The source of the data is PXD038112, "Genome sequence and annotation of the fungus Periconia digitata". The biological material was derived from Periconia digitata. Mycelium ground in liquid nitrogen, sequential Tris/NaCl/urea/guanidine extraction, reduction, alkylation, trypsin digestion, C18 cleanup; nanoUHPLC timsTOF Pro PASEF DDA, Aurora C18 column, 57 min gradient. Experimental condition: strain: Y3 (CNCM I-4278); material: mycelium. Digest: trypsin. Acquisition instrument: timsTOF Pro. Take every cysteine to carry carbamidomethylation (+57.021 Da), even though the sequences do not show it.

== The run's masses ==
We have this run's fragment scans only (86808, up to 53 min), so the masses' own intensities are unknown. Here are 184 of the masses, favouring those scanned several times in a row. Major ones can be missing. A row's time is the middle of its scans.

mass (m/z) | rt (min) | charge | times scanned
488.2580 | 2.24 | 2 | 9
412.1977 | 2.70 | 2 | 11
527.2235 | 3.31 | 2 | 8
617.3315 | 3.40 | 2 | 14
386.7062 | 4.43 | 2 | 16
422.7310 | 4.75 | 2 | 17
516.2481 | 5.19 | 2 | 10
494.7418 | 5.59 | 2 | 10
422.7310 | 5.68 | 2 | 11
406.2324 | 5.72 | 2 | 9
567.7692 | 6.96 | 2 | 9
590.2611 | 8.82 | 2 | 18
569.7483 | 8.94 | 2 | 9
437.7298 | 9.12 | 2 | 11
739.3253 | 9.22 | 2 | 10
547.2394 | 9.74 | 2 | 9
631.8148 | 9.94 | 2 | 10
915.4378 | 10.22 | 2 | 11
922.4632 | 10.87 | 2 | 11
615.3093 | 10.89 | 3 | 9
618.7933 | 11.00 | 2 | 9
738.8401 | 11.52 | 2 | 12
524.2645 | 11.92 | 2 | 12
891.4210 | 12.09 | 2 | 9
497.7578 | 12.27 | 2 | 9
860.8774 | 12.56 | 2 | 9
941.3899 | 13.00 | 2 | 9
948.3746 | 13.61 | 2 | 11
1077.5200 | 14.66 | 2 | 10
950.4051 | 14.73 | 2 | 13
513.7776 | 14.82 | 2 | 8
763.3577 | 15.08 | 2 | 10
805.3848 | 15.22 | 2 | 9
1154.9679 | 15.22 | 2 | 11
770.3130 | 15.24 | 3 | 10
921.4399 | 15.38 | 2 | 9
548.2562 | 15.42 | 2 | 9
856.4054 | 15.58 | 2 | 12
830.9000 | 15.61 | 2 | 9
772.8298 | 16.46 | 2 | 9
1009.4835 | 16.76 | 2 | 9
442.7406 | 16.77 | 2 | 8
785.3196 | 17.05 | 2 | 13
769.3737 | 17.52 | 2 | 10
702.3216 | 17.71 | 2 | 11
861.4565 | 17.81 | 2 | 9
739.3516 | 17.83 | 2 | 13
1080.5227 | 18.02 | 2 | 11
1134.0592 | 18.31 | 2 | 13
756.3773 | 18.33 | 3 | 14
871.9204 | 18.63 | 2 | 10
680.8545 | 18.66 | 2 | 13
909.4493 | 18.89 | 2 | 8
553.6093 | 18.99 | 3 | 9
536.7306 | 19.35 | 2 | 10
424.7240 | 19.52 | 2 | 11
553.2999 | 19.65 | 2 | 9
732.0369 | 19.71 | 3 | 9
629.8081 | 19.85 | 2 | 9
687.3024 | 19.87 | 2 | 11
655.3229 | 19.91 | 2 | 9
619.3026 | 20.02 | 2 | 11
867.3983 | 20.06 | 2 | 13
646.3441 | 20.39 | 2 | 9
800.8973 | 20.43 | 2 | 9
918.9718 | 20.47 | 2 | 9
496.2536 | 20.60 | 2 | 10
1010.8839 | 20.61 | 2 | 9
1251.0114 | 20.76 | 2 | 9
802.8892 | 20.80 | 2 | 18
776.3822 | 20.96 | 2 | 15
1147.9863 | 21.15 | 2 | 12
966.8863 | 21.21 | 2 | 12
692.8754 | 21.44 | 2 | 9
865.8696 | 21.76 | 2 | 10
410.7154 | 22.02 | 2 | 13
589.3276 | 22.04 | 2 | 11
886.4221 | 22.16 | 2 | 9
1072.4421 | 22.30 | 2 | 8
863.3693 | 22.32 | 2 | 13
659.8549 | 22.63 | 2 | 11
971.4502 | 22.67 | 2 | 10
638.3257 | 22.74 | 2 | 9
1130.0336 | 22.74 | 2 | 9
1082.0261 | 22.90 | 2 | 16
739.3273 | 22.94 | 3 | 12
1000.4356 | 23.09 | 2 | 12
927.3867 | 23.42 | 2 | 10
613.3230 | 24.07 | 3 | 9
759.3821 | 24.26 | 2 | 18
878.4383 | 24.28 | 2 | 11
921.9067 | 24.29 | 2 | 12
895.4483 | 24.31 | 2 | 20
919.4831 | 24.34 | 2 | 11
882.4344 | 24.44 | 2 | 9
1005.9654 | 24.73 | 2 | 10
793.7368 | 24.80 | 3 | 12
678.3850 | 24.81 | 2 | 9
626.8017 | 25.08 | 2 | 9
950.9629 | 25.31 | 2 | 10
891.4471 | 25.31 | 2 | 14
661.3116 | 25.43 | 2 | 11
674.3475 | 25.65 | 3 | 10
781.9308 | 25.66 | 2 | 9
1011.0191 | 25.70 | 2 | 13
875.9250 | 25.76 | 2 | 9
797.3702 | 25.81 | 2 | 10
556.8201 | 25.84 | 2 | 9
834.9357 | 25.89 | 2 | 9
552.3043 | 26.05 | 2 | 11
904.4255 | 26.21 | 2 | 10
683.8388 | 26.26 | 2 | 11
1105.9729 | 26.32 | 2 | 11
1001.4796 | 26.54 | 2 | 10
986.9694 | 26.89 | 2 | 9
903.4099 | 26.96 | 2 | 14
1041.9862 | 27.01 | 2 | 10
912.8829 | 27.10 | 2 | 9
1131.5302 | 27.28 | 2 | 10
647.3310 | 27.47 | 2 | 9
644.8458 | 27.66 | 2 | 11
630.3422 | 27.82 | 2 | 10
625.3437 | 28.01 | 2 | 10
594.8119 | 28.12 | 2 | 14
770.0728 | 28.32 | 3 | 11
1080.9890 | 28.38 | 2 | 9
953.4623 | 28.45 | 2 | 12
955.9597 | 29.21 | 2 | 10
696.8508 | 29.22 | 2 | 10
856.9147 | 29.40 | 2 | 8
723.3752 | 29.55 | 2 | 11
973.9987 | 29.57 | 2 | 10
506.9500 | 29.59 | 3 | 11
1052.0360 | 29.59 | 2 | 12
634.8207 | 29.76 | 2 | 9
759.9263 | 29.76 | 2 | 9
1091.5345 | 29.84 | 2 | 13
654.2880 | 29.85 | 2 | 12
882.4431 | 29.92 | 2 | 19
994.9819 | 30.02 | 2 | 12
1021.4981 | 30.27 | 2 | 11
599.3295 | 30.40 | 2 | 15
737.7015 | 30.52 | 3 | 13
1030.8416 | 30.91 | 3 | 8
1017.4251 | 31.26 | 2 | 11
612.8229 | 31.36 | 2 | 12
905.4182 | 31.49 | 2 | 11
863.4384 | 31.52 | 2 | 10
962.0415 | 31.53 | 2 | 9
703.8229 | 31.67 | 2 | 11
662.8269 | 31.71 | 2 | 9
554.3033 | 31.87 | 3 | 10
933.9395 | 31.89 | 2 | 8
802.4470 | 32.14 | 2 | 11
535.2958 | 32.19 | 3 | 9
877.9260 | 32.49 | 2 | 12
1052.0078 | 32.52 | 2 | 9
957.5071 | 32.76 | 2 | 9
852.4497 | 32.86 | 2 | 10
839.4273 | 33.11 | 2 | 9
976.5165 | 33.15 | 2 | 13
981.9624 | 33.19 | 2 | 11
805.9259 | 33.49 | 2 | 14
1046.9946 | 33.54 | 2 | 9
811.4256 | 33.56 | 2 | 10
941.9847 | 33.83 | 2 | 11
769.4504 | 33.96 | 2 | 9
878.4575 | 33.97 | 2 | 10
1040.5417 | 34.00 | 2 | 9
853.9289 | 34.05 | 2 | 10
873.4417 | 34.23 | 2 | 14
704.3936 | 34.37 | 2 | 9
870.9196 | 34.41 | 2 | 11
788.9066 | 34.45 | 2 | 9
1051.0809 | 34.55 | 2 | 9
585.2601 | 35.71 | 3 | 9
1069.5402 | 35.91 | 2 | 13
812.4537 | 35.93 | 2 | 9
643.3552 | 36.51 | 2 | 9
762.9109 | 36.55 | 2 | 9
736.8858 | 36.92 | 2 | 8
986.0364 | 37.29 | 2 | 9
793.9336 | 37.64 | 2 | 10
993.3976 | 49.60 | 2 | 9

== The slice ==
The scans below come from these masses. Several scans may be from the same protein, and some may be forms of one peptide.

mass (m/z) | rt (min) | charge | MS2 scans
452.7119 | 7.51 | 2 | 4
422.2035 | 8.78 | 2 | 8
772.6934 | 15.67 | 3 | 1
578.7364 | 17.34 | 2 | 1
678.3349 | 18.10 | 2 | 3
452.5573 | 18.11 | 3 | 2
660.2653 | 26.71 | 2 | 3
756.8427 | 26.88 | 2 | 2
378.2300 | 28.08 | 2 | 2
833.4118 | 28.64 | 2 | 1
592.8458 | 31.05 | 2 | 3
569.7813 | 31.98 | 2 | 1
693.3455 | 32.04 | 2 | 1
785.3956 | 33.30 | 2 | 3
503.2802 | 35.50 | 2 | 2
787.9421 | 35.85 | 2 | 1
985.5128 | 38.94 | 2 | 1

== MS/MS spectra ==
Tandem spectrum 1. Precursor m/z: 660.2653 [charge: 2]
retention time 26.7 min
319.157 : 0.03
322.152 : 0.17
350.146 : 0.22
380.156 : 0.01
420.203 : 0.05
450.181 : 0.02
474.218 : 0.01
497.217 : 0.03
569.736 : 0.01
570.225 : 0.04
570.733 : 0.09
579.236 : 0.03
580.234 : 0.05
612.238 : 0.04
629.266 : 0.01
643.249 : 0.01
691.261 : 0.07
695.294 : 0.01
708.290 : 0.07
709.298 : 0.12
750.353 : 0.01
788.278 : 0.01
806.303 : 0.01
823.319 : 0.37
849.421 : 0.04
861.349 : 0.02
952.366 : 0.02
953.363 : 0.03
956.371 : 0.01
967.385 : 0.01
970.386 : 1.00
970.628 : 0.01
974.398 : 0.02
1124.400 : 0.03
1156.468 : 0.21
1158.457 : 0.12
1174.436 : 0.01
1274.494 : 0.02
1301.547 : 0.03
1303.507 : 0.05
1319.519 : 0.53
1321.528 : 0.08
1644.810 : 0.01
Proposed sequence: YWFDQCTGDK
Estimated probability: 99%
Fragment matches: y8 at 970.386, parent at 1319.519, y7 at 823.319, b2 at 350.146, y9 at 1156.468, a2 at 322.152, y6 at 708.290, y6-NH3 at 691.261, y5 at 580.234, y4 at 420.203, b4 at 612.238, y9-NH3^2+ at 570.225, b3 at 497.217, y8-NH3 at 953.363, y3 at 319.157, y8-H2O at 952.366, y7-NH3 at 806.303, y9-H2O^2+ at 569.736

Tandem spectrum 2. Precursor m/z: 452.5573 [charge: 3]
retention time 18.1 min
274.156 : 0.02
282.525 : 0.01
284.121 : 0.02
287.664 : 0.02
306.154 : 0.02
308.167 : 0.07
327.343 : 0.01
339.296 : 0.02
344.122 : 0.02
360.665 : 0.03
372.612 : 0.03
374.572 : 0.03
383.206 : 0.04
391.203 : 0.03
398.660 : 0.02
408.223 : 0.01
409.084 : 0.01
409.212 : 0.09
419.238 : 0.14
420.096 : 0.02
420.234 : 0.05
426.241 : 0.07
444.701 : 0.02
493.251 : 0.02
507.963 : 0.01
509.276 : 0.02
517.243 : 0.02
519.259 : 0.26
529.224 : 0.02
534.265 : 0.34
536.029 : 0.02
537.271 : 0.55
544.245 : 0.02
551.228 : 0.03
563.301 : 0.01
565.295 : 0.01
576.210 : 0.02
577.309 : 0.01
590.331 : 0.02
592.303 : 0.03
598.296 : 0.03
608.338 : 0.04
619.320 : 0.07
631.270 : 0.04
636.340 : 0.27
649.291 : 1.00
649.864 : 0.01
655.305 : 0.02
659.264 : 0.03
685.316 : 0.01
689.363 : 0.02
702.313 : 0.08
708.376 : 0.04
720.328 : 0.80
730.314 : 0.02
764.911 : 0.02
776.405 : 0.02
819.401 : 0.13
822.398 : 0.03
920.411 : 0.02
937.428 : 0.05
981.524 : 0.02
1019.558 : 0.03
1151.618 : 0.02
Proposed sequence: AHVTQVADDIMR
Estimated probability: 99%
Fragment matches: y5 at 649.291, y6 at 720.328, b5 at 537.271, y4 at 534.265, b6 at 636.340, b5-H2O at 519.259, y3 at 419.238, y7 at 819.401, b4 at 409.212, y6-H2O at 702.313, b3 at 308.167, b6-NH3 at 619.320, b9 at 937.428, y5-H2O at 631.270, y6^2+ at 360.665, b4-H2O at 391.203, b8 at 822.398, y2 at 306.154, b7-H2O at 689.363, a5 at 509.276, b9-NH3 at 920.411, y4-NH3 at 517.243

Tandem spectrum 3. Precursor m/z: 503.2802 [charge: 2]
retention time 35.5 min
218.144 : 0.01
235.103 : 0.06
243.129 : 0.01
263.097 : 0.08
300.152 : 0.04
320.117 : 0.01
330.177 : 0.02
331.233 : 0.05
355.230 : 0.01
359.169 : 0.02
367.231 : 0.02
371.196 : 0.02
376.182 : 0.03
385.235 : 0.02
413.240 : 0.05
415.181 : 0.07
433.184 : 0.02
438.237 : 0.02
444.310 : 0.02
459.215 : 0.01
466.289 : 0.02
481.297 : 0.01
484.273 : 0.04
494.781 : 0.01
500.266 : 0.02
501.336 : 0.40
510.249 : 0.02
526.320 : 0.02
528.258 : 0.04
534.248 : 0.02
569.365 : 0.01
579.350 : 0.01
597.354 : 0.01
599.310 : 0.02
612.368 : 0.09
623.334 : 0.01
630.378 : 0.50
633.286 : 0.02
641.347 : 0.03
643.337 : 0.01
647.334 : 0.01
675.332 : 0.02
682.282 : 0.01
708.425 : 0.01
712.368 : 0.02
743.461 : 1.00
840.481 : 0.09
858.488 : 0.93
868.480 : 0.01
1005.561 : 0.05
Proposed sequence: FDLEGILAK
Estimated probability: 99%
Fragment matches: y7 at 743.461, y8 at 858.488, y6 at 630.378, y5 at 501.336, y8-H2O at 840.481, y6-H2O at 612.368, b2 at 263.097, DLEG internal at 415.181, a2 at 235.103, LEGI internal at 413.240, y3 at 331.233, parent at 1005.561, LEG internal at 300.152, b3 at 376.182, b6 at 675.332, y4 at 444.310, a6 at 647.334, GILA internal at 355.230

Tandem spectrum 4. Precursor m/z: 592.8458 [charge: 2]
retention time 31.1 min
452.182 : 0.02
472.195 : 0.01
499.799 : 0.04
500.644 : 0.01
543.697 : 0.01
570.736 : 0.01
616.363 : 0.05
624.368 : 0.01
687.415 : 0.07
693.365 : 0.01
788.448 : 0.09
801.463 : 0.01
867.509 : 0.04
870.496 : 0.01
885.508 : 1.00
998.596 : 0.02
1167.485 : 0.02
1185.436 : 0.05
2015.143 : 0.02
Proposed sequence: SVIPTALLQSR
Estimated probability: 90%
Fragment matches: y8 at 885.508, y7 at 788.448, y6 at 687.415, y5 at 616.363, y8-H2O at 867.509, y9^2+ at 499.799, y9 at 998.596, PTALLQ internal at 624.368

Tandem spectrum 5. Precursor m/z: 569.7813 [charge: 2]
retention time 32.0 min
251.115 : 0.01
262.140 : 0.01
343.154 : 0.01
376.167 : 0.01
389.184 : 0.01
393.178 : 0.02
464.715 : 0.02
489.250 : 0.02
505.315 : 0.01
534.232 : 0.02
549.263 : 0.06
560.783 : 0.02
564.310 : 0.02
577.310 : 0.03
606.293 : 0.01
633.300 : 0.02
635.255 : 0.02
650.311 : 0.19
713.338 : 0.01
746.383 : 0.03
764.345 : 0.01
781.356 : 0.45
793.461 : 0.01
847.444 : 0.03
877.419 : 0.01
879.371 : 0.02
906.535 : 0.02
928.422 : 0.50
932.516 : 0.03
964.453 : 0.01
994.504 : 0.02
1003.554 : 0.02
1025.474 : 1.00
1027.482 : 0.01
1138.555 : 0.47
Proposed sequence: LPFMTGVMDK
Estimated probability: 99%
Fragment matches: y9 at 1025.474, y8 at 928.422, parent at 1138.555, y7 at 781.356, y6 at 650.311, y5 at 549.263, b7 at 746.383, PFMTGV internal at 633.300, PFMTG internal at 534.232, b4 at 489.250, y3 at 393.178, y8^2+ at 464.715, parent-H2O^2+ at 560.783, MTGV internal at 389.184, PFM internal at 376.167, b8 at 877.419, y2 at 262.140

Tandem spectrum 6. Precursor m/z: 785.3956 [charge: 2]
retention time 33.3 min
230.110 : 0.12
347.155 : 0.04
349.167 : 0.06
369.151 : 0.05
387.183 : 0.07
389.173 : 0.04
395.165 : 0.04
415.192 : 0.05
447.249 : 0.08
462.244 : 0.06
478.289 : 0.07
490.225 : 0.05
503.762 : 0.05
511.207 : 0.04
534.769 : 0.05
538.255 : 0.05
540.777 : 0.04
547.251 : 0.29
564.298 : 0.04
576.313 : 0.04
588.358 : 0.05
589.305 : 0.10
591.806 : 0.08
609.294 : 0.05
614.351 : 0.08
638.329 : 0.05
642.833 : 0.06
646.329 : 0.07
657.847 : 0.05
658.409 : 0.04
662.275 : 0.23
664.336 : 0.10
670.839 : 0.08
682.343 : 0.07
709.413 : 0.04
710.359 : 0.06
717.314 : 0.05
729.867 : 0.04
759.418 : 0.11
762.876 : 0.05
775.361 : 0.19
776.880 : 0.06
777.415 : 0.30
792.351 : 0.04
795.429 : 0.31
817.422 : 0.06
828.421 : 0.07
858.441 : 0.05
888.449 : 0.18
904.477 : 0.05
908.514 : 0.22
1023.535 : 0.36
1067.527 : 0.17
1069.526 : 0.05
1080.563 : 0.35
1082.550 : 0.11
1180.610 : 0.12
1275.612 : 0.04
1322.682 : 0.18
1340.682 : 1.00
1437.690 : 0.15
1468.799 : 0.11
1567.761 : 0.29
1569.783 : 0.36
Proposed sequence: AHASLTTLLDGPYPN
Estimated probability: 99%
Fragment matches: b13 at 1340.682, b10 at 1023.535, parent at 1569.783, b11 at 1080.563, b8 at 795.429, b8-H2O at 777.415, y5 at 547.251, y6 at 662.275, b9 at 908.514, y7 at 775.361, y8 at 888.449, b13-H2O at 1322.682, y2 at 230.110, b12^2+ at 589.305, b7-H2O at 664.336, b13^2+ at 670.839, b7 at 682.343, b4-H2O at 349.167, parent-NH3^2+ at 776.880, b5-H2O at 462.244, b14-H2O^2+ at 710.359, GPYP internal at 415.192, y4 at 490.225, b11^2+ at 540.777

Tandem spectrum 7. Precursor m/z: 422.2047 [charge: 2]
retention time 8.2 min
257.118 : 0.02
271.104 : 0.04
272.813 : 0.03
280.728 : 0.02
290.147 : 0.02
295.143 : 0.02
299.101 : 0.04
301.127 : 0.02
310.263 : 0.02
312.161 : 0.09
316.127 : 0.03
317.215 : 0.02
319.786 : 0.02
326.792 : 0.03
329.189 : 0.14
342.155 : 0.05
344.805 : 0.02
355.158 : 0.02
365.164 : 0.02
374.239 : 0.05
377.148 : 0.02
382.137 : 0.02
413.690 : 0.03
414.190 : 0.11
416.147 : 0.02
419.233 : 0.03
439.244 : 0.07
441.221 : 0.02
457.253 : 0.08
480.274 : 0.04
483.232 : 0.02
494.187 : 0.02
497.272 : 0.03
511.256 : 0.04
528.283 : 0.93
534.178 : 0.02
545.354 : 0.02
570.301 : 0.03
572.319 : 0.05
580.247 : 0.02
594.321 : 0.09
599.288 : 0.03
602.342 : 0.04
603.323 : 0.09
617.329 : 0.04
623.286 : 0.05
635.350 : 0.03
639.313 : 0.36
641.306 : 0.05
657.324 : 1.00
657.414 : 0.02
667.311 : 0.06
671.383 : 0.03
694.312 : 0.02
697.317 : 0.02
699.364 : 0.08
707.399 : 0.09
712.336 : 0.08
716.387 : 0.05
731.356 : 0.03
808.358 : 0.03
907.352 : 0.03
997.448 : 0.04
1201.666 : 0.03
Proposed sequence: WEAQPGR
Estimated probability: 98%
Fragment matches: y6 at 657.324, y5 at 528.283, y6-H2O at 639.313, y3 at 329.189, y3-NH3 at 312.161, y5-NH3 at 511.256, parent-NH3^2+ at 413.690, b2 at 316.127

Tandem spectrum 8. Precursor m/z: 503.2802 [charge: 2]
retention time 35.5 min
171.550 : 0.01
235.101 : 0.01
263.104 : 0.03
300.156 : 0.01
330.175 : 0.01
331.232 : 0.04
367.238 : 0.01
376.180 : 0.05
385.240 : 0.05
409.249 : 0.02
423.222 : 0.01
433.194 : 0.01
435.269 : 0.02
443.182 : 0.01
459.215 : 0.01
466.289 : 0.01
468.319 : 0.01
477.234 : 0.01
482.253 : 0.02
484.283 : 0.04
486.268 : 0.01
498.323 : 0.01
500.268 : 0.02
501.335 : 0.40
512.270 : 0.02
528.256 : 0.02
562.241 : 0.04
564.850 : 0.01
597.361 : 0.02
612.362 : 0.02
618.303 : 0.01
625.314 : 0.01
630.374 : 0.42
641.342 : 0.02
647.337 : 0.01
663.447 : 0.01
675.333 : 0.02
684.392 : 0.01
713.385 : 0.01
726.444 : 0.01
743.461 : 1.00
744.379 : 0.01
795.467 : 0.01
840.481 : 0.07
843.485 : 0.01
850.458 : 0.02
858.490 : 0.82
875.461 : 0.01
Same precursor as scan 3 and at about the same time. The peaks in common include that scan's b2, b3, b6, y3, y5, y6, y7 and y8.
Proposed sequence: FDLEGILAK
Estimated probability: 99%
Fragment matches: y7 at 743.461, y8 at 858.490, y6 at 630.374, y5 at 501.335, y8-H2O at 840.481, b3 at 376.180, y3 at 331.232, b5 at 562.241, b2 at 263.104, y6-H2O at 612.362, b6 at 675.333, y7-NH3 at 726.444, a6 at 647.337, LEG internal at 300.156

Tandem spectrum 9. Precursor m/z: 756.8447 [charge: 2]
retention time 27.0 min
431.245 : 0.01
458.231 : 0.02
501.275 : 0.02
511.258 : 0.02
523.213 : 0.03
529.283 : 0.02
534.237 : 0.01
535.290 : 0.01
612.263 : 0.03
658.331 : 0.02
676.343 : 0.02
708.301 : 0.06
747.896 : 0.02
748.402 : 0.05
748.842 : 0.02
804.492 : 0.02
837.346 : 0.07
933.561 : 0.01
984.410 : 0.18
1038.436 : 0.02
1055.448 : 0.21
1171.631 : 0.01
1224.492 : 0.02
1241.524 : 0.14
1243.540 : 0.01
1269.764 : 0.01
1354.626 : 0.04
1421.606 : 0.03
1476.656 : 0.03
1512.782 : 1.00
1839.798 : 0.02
Proposed sequence: GTLWAFENAETHH
Estimated probability: 99%
Fragment matches: y9 at 1055.448, y8 at 984.410, y10 at 1241.524, y7 at 837.346, y6 at 708.301, y11 at 1354.626, y10-H2O^2+ at 612.263, b6 at 676.343, y10-NH3 at 1224.492, b4 at 458.231, y9-NH3 at 1038.436, b5-H2O at 511.258, b6-H2O at 658.331

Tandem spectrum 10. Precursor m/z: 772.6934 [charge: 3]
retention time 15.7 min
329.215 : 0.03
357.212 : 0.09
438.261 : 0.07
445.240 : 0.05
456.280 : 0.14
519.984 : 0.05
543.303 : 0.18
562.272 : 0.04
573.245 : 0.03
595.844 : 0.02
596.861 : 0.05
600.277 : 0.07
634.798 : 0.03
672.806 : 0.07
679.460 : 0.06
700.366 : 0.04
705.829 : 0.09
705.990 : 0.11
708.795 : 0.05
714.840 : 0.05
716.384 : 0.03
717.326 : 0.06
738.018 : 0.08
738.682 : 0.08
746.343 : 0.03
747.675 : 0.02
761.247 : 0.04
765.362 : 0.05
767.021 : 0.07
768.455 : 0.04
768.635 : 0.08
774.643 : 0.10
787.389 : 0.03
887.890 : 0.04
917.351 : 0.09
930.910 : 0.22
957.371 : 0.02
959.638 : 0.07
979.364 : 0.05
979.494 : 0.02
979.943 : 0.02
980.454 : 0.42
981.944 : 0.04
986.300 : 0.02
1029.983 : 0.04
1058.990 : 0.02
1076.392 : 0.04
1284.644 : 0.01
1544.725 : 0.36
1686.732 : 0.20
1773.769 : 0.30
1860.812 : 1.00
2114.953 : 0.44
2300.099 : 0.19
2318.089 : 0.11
Proposed sequence: SLGVVSSSQGSQHSSTAPDDIEK
Estimated probability: 90%
Fragment matches: y18 at 1860.812, y19^2+ at 980.454, y17 at 1773.769, y18^2+ at 930.910, y16 at 1686.732, b6 at 543.303, b5 at 456.280, b4 at 357.212, b15-H2O^2+ at 705.829, y11^2+ at 600.277, parent-NH3^3+ at 767.021, b16^2+ at 765.362, b15^2+ at 714.840, y20^2+ at 1029.983, y7 at 787.389, a4 at 329.215

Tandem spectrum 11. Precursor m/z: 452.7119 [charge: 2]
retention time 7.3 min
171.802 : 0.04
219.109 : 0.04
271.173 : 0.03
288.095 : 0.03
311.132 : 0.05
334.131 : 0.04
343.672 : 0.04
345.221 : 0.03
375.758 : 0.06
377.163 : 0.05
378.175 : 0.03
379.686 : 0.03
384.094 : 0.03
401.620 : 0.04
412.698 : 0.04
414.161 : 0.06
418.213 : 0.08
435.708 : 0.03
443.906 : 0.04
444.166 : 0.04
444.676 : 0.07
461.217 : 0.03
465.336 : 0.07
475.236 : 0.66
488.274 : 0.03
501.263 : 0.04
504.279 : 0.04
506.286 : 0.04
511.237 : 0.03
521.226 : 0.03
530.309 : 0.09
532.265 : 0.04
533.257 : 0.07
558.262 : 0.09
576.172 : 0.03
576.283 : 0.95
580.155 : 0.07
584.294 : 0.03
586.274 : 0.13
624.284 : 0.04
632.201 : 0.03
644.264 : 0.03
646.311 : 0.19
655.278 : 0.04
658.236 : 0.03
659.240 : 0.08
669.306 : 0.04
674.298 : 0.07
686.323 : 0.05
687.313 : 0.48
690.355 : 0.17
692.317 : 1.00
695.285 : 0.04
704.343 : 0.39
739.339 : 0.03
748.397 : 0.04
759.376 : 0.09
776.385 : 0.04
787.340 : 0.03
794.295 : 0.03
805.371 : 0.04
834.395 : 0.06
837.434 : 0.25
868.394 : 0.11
Proposed sequence: EAQTGWGR
Estimated probability: 90%
Fragment matches: y5 at 576.283, y4 at 475.236, y6-NH3 at 687.313, y6 at 704.343, y3 at 418.213, b3-H2O at 311.132, y6-H2O^2+ at 343.672, b6-H2O at 655.278, y7-NH3^2+ at 379.686

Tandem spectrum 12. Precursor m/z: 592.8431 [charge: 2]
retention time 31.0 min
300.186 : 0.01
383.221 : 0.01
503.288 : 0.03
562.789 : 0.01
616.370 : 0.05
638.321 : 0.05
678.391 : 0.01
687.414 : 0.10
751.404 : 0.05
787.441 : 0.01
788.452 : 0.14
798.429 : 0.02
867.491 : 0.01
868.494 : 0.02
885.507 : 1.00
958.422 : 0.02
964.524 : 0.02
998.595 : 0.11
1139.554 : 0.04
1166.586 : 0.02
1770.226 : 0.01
The same precursor as scan 4 and at about the same time. The peaks in common include scan 4's y5, y6, y7, y8 and y9.
Proposed sequence: SVIPTALLQSR
Estimated probability: 99%
Fragment matches: y8 at 885.507, y7 at 788.452, y9 at 998.595, y6 at 687.414, y5 at 616.370, y4 at 503.288, b3 at 300.186, y8-H2O at 867.491

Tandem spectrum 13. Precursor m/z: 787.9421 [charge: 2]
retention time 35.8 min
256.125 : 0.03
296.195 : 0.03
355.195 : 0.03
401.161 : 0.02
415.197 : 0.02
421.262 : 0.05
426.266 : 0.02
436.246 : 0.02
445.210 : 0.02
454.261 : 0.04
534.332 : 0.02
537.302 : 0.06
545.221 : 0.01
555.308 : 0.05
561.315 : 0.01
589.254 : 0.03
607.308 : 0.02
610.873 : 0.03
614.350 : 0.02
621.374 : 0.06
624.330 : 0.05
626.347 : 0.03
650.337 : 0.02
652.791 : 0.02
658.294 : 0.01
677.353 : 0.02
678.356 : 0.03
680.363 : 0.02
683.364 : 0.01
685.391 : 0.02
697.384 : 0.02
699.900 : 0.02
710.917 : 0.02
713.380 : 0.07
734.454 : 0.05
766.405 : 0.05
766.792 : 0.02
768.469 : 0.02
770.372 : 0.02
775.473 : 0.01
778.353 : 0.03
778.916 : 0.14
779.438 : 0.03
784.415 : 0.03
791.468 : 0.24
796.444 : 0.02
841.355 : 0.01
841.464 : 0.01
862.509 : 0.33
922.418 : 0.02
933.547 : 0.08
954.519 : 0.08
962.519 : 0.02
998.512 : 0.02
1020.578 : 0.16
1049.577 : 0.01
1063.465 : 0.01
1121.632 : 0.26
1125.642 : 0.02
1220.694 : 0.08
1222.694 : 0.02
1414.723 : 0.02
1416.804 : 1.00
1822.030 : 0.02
Proposed sequence: SAPVVTSAAGISLFVR
Estimated probability: 99%
Fragment matches: y14 at 1416.804, y8 at 862.509, y11 at 1121.632, y7 at 791.468, y10 at 1020.578, b11 at 954.519, y9 at 933.547, y12 at 1220.694, b8 at 713.380, b6-H2O at 537.302, y5 at 621.374, b7-H2O at 624.330, b9-H2O at 766.405, y3 at 421.262, y6 at 734.454, b6 at 555.308, b5 at 454.261, parent-NH3^2+ at 779.438, b4 at 355.195, b9 at 784.415, b3 at 256.125, PVV internal at 296.195, y4 at 534.332, b5-H2O at 436.246, a5 at 426.266, y14-H2O^2+ at 699.900, y11^2+ at 561.315

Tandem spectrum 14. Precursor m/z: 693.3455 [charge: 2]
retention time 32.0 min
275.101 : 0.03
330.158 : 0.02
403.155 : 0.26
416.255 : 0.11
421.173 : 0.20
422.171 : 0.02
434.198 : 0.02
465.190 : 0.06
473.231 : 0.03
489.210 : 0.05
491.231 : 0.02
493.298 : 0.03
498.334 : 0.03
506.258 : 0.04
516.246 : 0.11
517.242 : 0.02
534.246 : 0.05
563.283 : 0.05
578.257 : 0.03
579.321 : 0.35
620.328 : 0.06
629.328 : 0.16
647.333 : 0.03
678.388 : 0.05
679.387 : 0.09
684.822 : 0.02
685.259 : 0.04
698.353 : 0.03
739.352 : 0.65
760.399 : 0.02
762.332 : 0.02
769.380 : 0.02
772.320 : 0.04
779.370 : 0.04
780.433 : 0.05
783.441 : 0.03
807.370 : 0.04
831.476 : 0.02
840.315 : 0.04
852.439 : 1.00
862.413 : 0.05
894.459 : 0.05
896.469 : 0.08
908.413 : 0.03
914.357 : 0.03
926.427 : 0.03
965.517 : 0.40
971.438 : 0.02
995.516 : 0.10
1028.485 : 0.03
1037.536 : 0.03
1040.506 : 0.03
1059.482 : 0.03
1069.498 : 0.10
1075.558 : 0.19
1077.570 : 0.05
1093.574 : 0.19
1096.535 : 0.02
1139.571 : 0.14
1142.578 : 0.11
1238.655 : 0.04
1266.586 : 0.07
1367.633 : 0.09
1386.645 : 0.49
Proposed sequence: EYQILCYVAAR
Estimated probability: 99%
Fragment matches: y7 at 852.439, y6 at 739.352, y8 at 965.517, y5 at 579.321, b3-H2O at 403.155, b3 at 421.173, y9 at 1093.574, b5-H2O at 629.328, y4 at 416.255, b4-H2O at 516.246, b8 at 1069.498, b4 at 534.246, a6 at 779.370, b6 at 807.370, a4 at 506.258, b2-H2O at 275.101, b5 at 647.333, parent-NH3^2+ at 684.822

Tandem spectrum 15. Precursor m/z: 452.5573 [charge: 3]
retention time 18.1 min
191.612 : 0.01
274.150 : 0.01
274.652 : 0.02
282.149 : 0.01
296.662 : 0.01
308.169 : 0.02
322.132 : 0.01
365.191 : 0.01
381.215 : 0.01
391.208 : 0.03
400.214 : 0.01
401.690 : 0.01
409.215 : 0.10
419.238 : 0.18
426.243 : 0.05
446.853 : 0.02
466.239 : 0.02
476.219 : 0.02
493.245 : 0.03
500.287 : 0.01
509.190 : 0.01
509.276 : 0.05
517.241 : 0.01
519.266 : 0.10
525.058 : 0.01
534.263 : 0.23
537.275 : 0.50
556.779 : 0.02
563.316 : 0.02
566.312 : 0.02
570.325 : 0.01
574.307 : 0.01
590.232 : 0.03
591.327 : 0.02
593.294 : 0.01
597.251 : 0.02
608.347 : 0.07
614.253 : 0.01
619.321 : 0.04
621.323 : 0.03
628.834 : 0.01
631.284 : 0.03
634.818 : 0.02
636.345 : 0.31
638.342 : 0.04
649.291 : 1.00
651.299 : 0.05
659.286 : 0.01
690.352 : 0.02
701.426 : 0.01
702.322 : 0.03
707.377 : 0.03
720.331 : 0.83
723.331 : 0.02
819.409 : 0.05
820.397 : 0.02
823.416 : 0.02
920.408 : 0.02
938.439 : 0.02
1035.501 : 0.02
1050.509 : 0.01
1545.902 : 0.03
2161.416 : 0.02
The same precursor as scan 2 and at about the same time. The peaks in common include that scan's b4, b5, b6, y3, y4, y5, y6 and y7.
Proposed sequence: AHVTQVADDIMR
Estimated probability: 99%
Fragment matches: y5 at 649.291, y6 at 720.331, b5 at 537.275, b6 at 636.345, y4 at 534.263, y3 at 419.238, b5-H2O at 519.266, b4 at 409.215, a6 at 608.347, a5 at 509.276, y7 at 819.409, b6-NH3 at 619.321, y6-H2O at 702.322, b7 at 707.377, y5-H2O at 631.284, b4-H2O at 391.208, b9-NH3 at 920.408, b3 at 308.169, b7-NH3 at 690.352, HVTQ internal at 466.239, TQVA internal at 400.214, y4-NH3 at 517.241, y7-NH3^2+ at 401.690, b10 at 1050.509

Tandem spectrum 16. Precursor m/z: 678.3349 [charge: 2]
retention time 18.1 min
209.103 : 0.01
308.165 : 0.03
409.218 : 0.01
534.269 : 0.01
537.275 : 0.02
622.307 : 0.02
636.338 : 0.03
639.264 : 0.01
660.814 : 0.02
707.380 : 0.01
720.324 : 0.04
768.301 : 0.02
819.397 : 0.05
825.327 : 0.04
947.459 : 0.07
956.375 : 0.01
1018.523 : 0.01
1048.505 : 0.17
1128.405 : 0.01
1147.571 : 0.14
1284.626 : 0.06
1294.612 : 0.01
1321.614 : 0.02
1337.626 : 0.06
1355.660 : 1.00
The same neutral mass as scan 2, at another charge and at about the same time. The peaks in common include scan 2's b3, b4, b5, b6, y4, y6 and y7.
Proposed sequence: AHVTQVADDIMR
Estimated probability: 99%
Fragment matches: parent at 1355.660, y9 at 1048.505, y10 at 1147.571, y8 at 947.459, y11 at 1284.626, y7 at 819.397, y6 at 720.324, b6 at 636.338, b3 at 308.165, b5 at 537.275, y4 at 534.269, b4 at 409.218, b2 at 209.103, b7 at 707.380

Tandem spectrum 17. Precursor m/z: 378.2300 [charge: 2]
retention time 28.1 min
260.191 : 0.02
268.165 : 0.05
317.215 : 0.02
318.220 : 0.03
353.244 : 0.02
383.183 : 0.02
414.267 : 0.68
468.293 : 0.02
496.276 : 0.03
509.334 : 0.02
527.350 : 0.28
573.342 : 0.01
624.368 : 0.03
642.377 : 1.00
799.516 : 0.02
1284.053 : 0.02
Proposed sequence: IDIPGLK
Estimated probability: 98%
Fragment matches: y6 at 642.377, y4 at 414.267, y5 at 527.350, IPG internal at 268.165, y6-H2O at 624.368, b5 at 496.276, y2 at 260.191, y3 at 317.215

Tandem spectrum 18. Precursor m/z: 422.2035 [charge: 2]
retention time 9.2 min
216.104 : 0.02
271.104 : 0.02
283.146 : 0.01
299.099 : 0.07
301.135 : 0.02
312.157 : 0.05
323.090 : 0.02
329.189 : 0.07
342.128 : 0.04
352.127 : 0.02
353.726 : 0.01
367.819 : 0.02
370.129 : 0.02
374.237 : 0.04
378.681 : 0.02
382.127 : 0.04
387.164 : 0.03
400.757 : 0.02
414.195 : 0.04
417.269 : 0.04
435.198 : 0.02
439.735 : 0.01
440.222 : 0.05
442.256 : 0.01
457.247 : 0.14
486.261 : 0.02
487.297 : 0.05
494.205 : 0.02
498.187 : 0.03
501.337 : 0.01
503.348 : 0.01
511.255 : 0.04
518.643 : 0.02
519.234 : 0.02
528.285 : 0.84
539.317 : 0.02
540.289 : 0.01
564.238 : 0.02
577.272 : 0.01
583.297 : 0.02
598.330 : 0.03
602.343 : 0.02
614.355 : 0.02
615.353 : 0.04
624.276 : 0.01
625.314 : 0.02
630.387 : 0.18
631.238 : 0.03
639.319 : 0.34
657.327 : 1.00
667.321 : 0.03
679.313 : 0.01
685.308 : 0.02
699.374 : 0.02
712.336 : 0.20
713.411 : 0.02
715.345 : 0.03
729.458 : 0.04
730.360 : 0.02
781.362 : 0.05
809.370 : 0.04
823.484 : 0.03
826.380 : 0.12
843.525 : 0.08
Same precursor as scan 7. The peaks in common include that scan's y3, y5 and y6.
Proposed sequence: WEAQPGR
Estimated probability: 99%
Fragment matches: y6 at 657.327, y5 at 528.285, y6-H2O at 639.319, y4 at 457.247, y3 at 329.189, y4-NH3 at 440.222, y5-NH3 at 511.255, b3 at 387.164

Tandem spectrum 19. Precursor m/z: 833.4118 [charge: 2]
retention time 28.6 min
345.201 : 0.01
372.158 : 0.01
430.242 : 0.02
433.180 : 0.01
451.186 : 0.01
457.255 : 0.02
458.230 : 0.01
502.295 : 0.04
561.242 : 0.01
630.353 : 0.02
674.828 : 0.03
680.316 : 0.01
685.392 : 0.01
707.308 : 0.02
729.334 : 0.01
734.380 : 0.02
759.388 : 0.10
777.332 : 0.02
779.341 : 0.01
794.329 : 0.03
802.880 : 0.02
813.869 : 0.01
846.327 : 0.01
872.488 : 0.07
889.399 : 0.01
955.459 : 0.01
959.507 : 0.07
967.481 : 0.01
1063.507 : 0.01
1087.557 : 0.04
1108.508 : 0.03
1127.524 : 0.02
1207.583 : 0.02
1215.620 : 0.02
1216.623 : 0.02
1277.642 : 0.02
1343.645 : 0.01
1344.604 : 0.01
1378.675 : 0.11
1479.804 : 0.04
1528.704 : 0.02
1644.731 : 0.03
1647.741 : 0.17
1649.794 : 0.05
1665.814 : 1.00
Proposed sequence: WTYQQSLEQLQNK
Estimated probability: 99%
Fragment matches: parent at 1665.814, y11 at 1378.675, y6 at 759.388, y7 at 872.488, y8 at 959.507, y9 at 1087.557, y4 at 502.295, b6 at 794.329, y10 13C at 1216.623, b5 at 707.308, y5 at 630.353, y10 at 1215.620, b7-H2O at 889.399, b3-H2O at 433.180, b4-H2O at 561.242, b3 at 451.186

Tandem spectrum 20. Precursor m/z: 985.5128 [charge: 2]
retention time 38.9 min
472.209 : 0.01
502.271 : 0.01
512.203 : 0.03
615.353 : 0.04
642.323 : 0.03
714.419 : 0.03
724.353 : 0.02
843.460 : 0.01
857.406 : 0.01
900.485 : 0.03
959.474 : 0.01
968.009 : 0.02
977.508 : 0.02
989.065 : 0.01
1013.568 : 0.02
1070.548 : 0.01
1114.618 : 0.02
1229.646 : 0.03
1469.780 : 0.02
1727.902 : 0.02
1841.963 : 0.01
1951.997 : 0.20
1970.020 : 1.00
Proposed sequence: QNTQGLVDTLGEVLNNVR
Estimated probability: 99%
Fragment matches: parent at 1970.020, y5 at 615.353, y8 at 900.485, b5-NH3 at 512.203, y6 at 714.419, b6 at 642.323, y11 at 1229.646, y9 at 1013.568, y16 at 1727.902, b7-NH3 at 724.353, y10 at 1114.618, y4 at 502.271, y17 at 1841.963, y7 at 843.460, b4 at 472.209, b10 at 1070.548

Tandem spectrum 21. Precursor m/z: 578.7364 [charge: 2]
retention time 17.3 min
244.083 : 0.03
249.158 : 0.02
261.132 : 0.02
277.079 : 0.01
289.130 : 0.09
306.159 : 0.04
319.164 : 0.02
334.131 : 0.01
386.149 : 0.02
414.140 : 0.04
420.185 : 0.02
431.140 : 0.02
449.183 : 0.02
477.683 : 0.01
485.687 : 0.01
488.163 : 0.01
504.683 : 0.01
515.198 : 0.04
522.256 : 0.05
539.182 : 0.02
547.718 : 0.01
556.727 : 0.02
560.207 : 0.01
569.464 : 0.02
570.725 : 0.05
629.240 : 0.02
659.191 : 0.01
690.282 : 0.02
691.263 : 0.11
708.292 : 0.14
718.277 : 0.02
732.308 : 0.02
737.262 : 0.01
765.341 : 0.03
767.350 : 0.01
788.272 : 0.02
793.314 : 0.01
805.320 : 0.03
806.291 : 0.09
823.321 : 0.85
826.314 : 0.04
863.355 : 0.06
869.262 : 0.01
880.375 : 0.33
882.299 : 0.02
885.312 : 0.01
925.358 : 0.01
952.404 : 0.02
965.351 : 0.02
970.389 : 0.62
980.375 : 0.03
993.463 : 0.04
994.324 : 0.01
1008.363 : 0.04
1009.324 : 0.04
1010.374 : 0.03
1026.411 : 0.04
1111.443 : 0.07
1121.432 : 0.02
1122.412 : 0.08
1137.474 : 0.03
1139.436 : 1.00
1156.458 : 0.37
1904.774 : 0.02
Against scan 1, this peptide measures about 163.06 Da lighter. Recurring here: that scan's y3, y6, y7 and y8. Shifted by that mass: that scan's b4 to 449.183 (b3 here).
Proposed sequence: WFDQCTGDK
Estimated probability: 99%
Fragment matches: y7 at 823.321, y8 at 970.389, y6 at 708.292, y6-NH3 at 691.263, y7-NH3 at 806.291, a2 at 306.159, y7-H2O at 805.320, b8 at 1010.374, y6-H2O at 690.282, b3 at 449.183, y3 at 319.164, b5 at 737.262, b4-NH3 at 560.207

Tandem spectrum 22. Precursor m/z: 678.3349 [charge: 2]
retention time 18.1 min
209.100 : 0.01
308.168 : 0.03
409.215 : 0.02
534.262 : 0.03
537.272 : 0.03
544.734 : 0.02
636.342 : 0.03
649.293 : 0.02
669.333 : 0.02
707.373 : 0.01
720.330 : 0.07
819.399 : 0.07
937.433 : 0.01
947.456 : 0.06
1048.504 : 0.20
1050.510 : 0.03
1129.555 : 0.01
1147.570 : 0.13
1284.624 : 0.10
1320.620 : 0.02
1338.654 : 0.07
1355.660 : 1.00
Same precursor as scan 16 and at about the same time. Recurring here: that scan's b7, y4, y6, y7, y8, y9, y10 and y11.
Proposed sequence: AHVTQVADDIMR
Estimated probability: 99%
Fragment matches: parent at 1355.660, y9 at 1048.504, y10 at 1147.570, y11 at 1284.624, y6 at 720.330, y7 at 819.399, y8 at 947.456, b3 at 308.168, b6 at 636.342, y4 at 534.262, b10 at 1050.510, b5 at 537.272, y5 at 649.293, b4 at 409.215, parent-H2O^2+ at 669.333, y10-H2O at 1129.555, b2 at 209.100, b7 at 707.373, b9 at 937.433

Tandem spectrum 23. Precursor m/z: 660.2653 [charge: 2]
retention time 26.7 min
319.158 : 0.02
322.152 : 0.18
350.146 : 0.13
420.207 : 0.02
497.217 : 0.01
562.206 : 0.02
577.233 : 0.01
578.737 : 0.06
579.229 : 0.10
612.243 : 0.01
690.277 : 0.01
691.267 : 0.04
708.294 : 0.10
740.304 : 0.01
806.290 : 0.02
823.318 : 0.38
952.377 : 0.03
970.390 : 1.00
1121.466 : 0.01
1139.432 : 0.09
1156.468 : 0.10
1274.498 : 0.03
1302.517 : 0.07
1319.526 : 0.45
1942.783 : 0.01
The same precursor as scan 1 and at about the same time. Shared peaks include scan 1's b3, b4, y3, y4, y6, y7, y8 and y9.
Proposed sequence: YWFDQCTGDK
Estimated probability: 99%
Fragment matches: y8 at 970.390, parent at 1319.526, y7 at 823.318, a2 at 322.152, b2 at 350.146, y9 at 1156.468, y6 at 708.294, y9-NH3 at 1139.432, y9^2+ at 578.737, y6-NH3 at 691.267, y8-H2O at 952.377, y7-NH3 at 806.290, y4 at 420.207, y3 at 319.158, b3 at 497.217, b4 at 612.243, b5 at 740.304

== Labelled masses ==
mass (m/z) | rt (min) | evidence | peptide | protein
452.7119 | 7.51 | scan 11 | EAQTGWGR | FAD-binding FR-type domain-containing protein (A0A9W4XKY4)
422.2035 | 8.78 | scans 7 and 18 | WEAQPGR | FAD-binding FR-type domain-containing protein (A0A9W4XKY4)
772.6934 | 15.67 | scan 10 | SLGVVSSSQGSQHSSTAPDDIEK | FAD-binding FR-type domain-containing protein (A0A9W4XKY4)
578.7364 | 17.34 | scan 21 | WFDQCTGDK | FAD-binding FR-type domain-containing protein (A0A9W4XKY4)
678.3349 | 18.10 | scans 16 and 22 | AHVTQVADDIMR | FAD-binding FR-type domain-containing protein (A0A9W4XKY4)
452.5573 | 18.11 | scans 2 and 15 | AHVTQVADDIMR | FAD-binding FR-type domain-containing protein (A0A9W4XKY4)
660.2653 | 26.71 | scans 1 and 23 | YWFDQCTGDK | FAD-binding FR-type domain-containing protein (A0A9W4XKY4)
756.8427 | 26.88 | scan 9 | GTLWAFENAETHH | FAD-binding FR-type domain-containing protein (A0A9W4XKY4)
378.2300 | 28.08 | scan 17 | IDIPGLK | FAD-binding FR-type domain-containing protein (A0A9W4XKY4)
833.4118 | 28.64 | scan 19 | WTYQQSLEQLQNK | FAD-binding FR-type domain-containing protein (A0A9W4XKY4)
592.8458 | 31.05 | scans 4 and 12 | SVIPTALLQSR | FAD-binding FR-type domain-containing protein (A0A9W4XKY4)
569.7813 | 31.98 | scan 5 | LPFMTGVMDK | FAD-binding FR-type domain-containing protein (A0A9W4XKY4)
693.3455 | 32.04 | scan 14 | EYQILCYVAAR | FAD-binding FR-type domain-containing protein (A0A9W4XKY4)
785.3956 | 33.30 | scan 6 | AHASLTTLLDGPYPN | FAD-binding FR-type domain-containing protein (A0A9W4XKY4)
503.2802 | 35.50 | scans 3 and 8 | FDLEGILAK | FAD-binding FR-type domain-containing protein (A0A9W4XKY4)
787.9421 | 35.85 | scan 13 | SAPVVTSAAGISLFVR | FAD-binding FR-type domain-containing protein (A0A9W4XKY4)
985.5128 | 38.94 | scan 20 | QNTQGLVDTLGEVLNNVR | FAD-binding FR-type domain-containing protein (A0A9W4XKY4)

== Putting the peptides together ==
- Scans 1, 2, 3, 4, 5, 6, 7, 8, 9, 10, 11, 12, 13, 14, 15, 16, 17, 18, 19, 20, 21, 22 and 23: 16 peptides of FAD-binding FR-type domain-containing protein (PDIGIT_LOCUS5382, A0A9W4XKY4). These scans cover residues 101-110, 117-129, 161-173, 197-206, 269-279, 441-466, 487-497, 500-522, 530-545, 556-570, 612-629 and 638-654 of its 693 residues.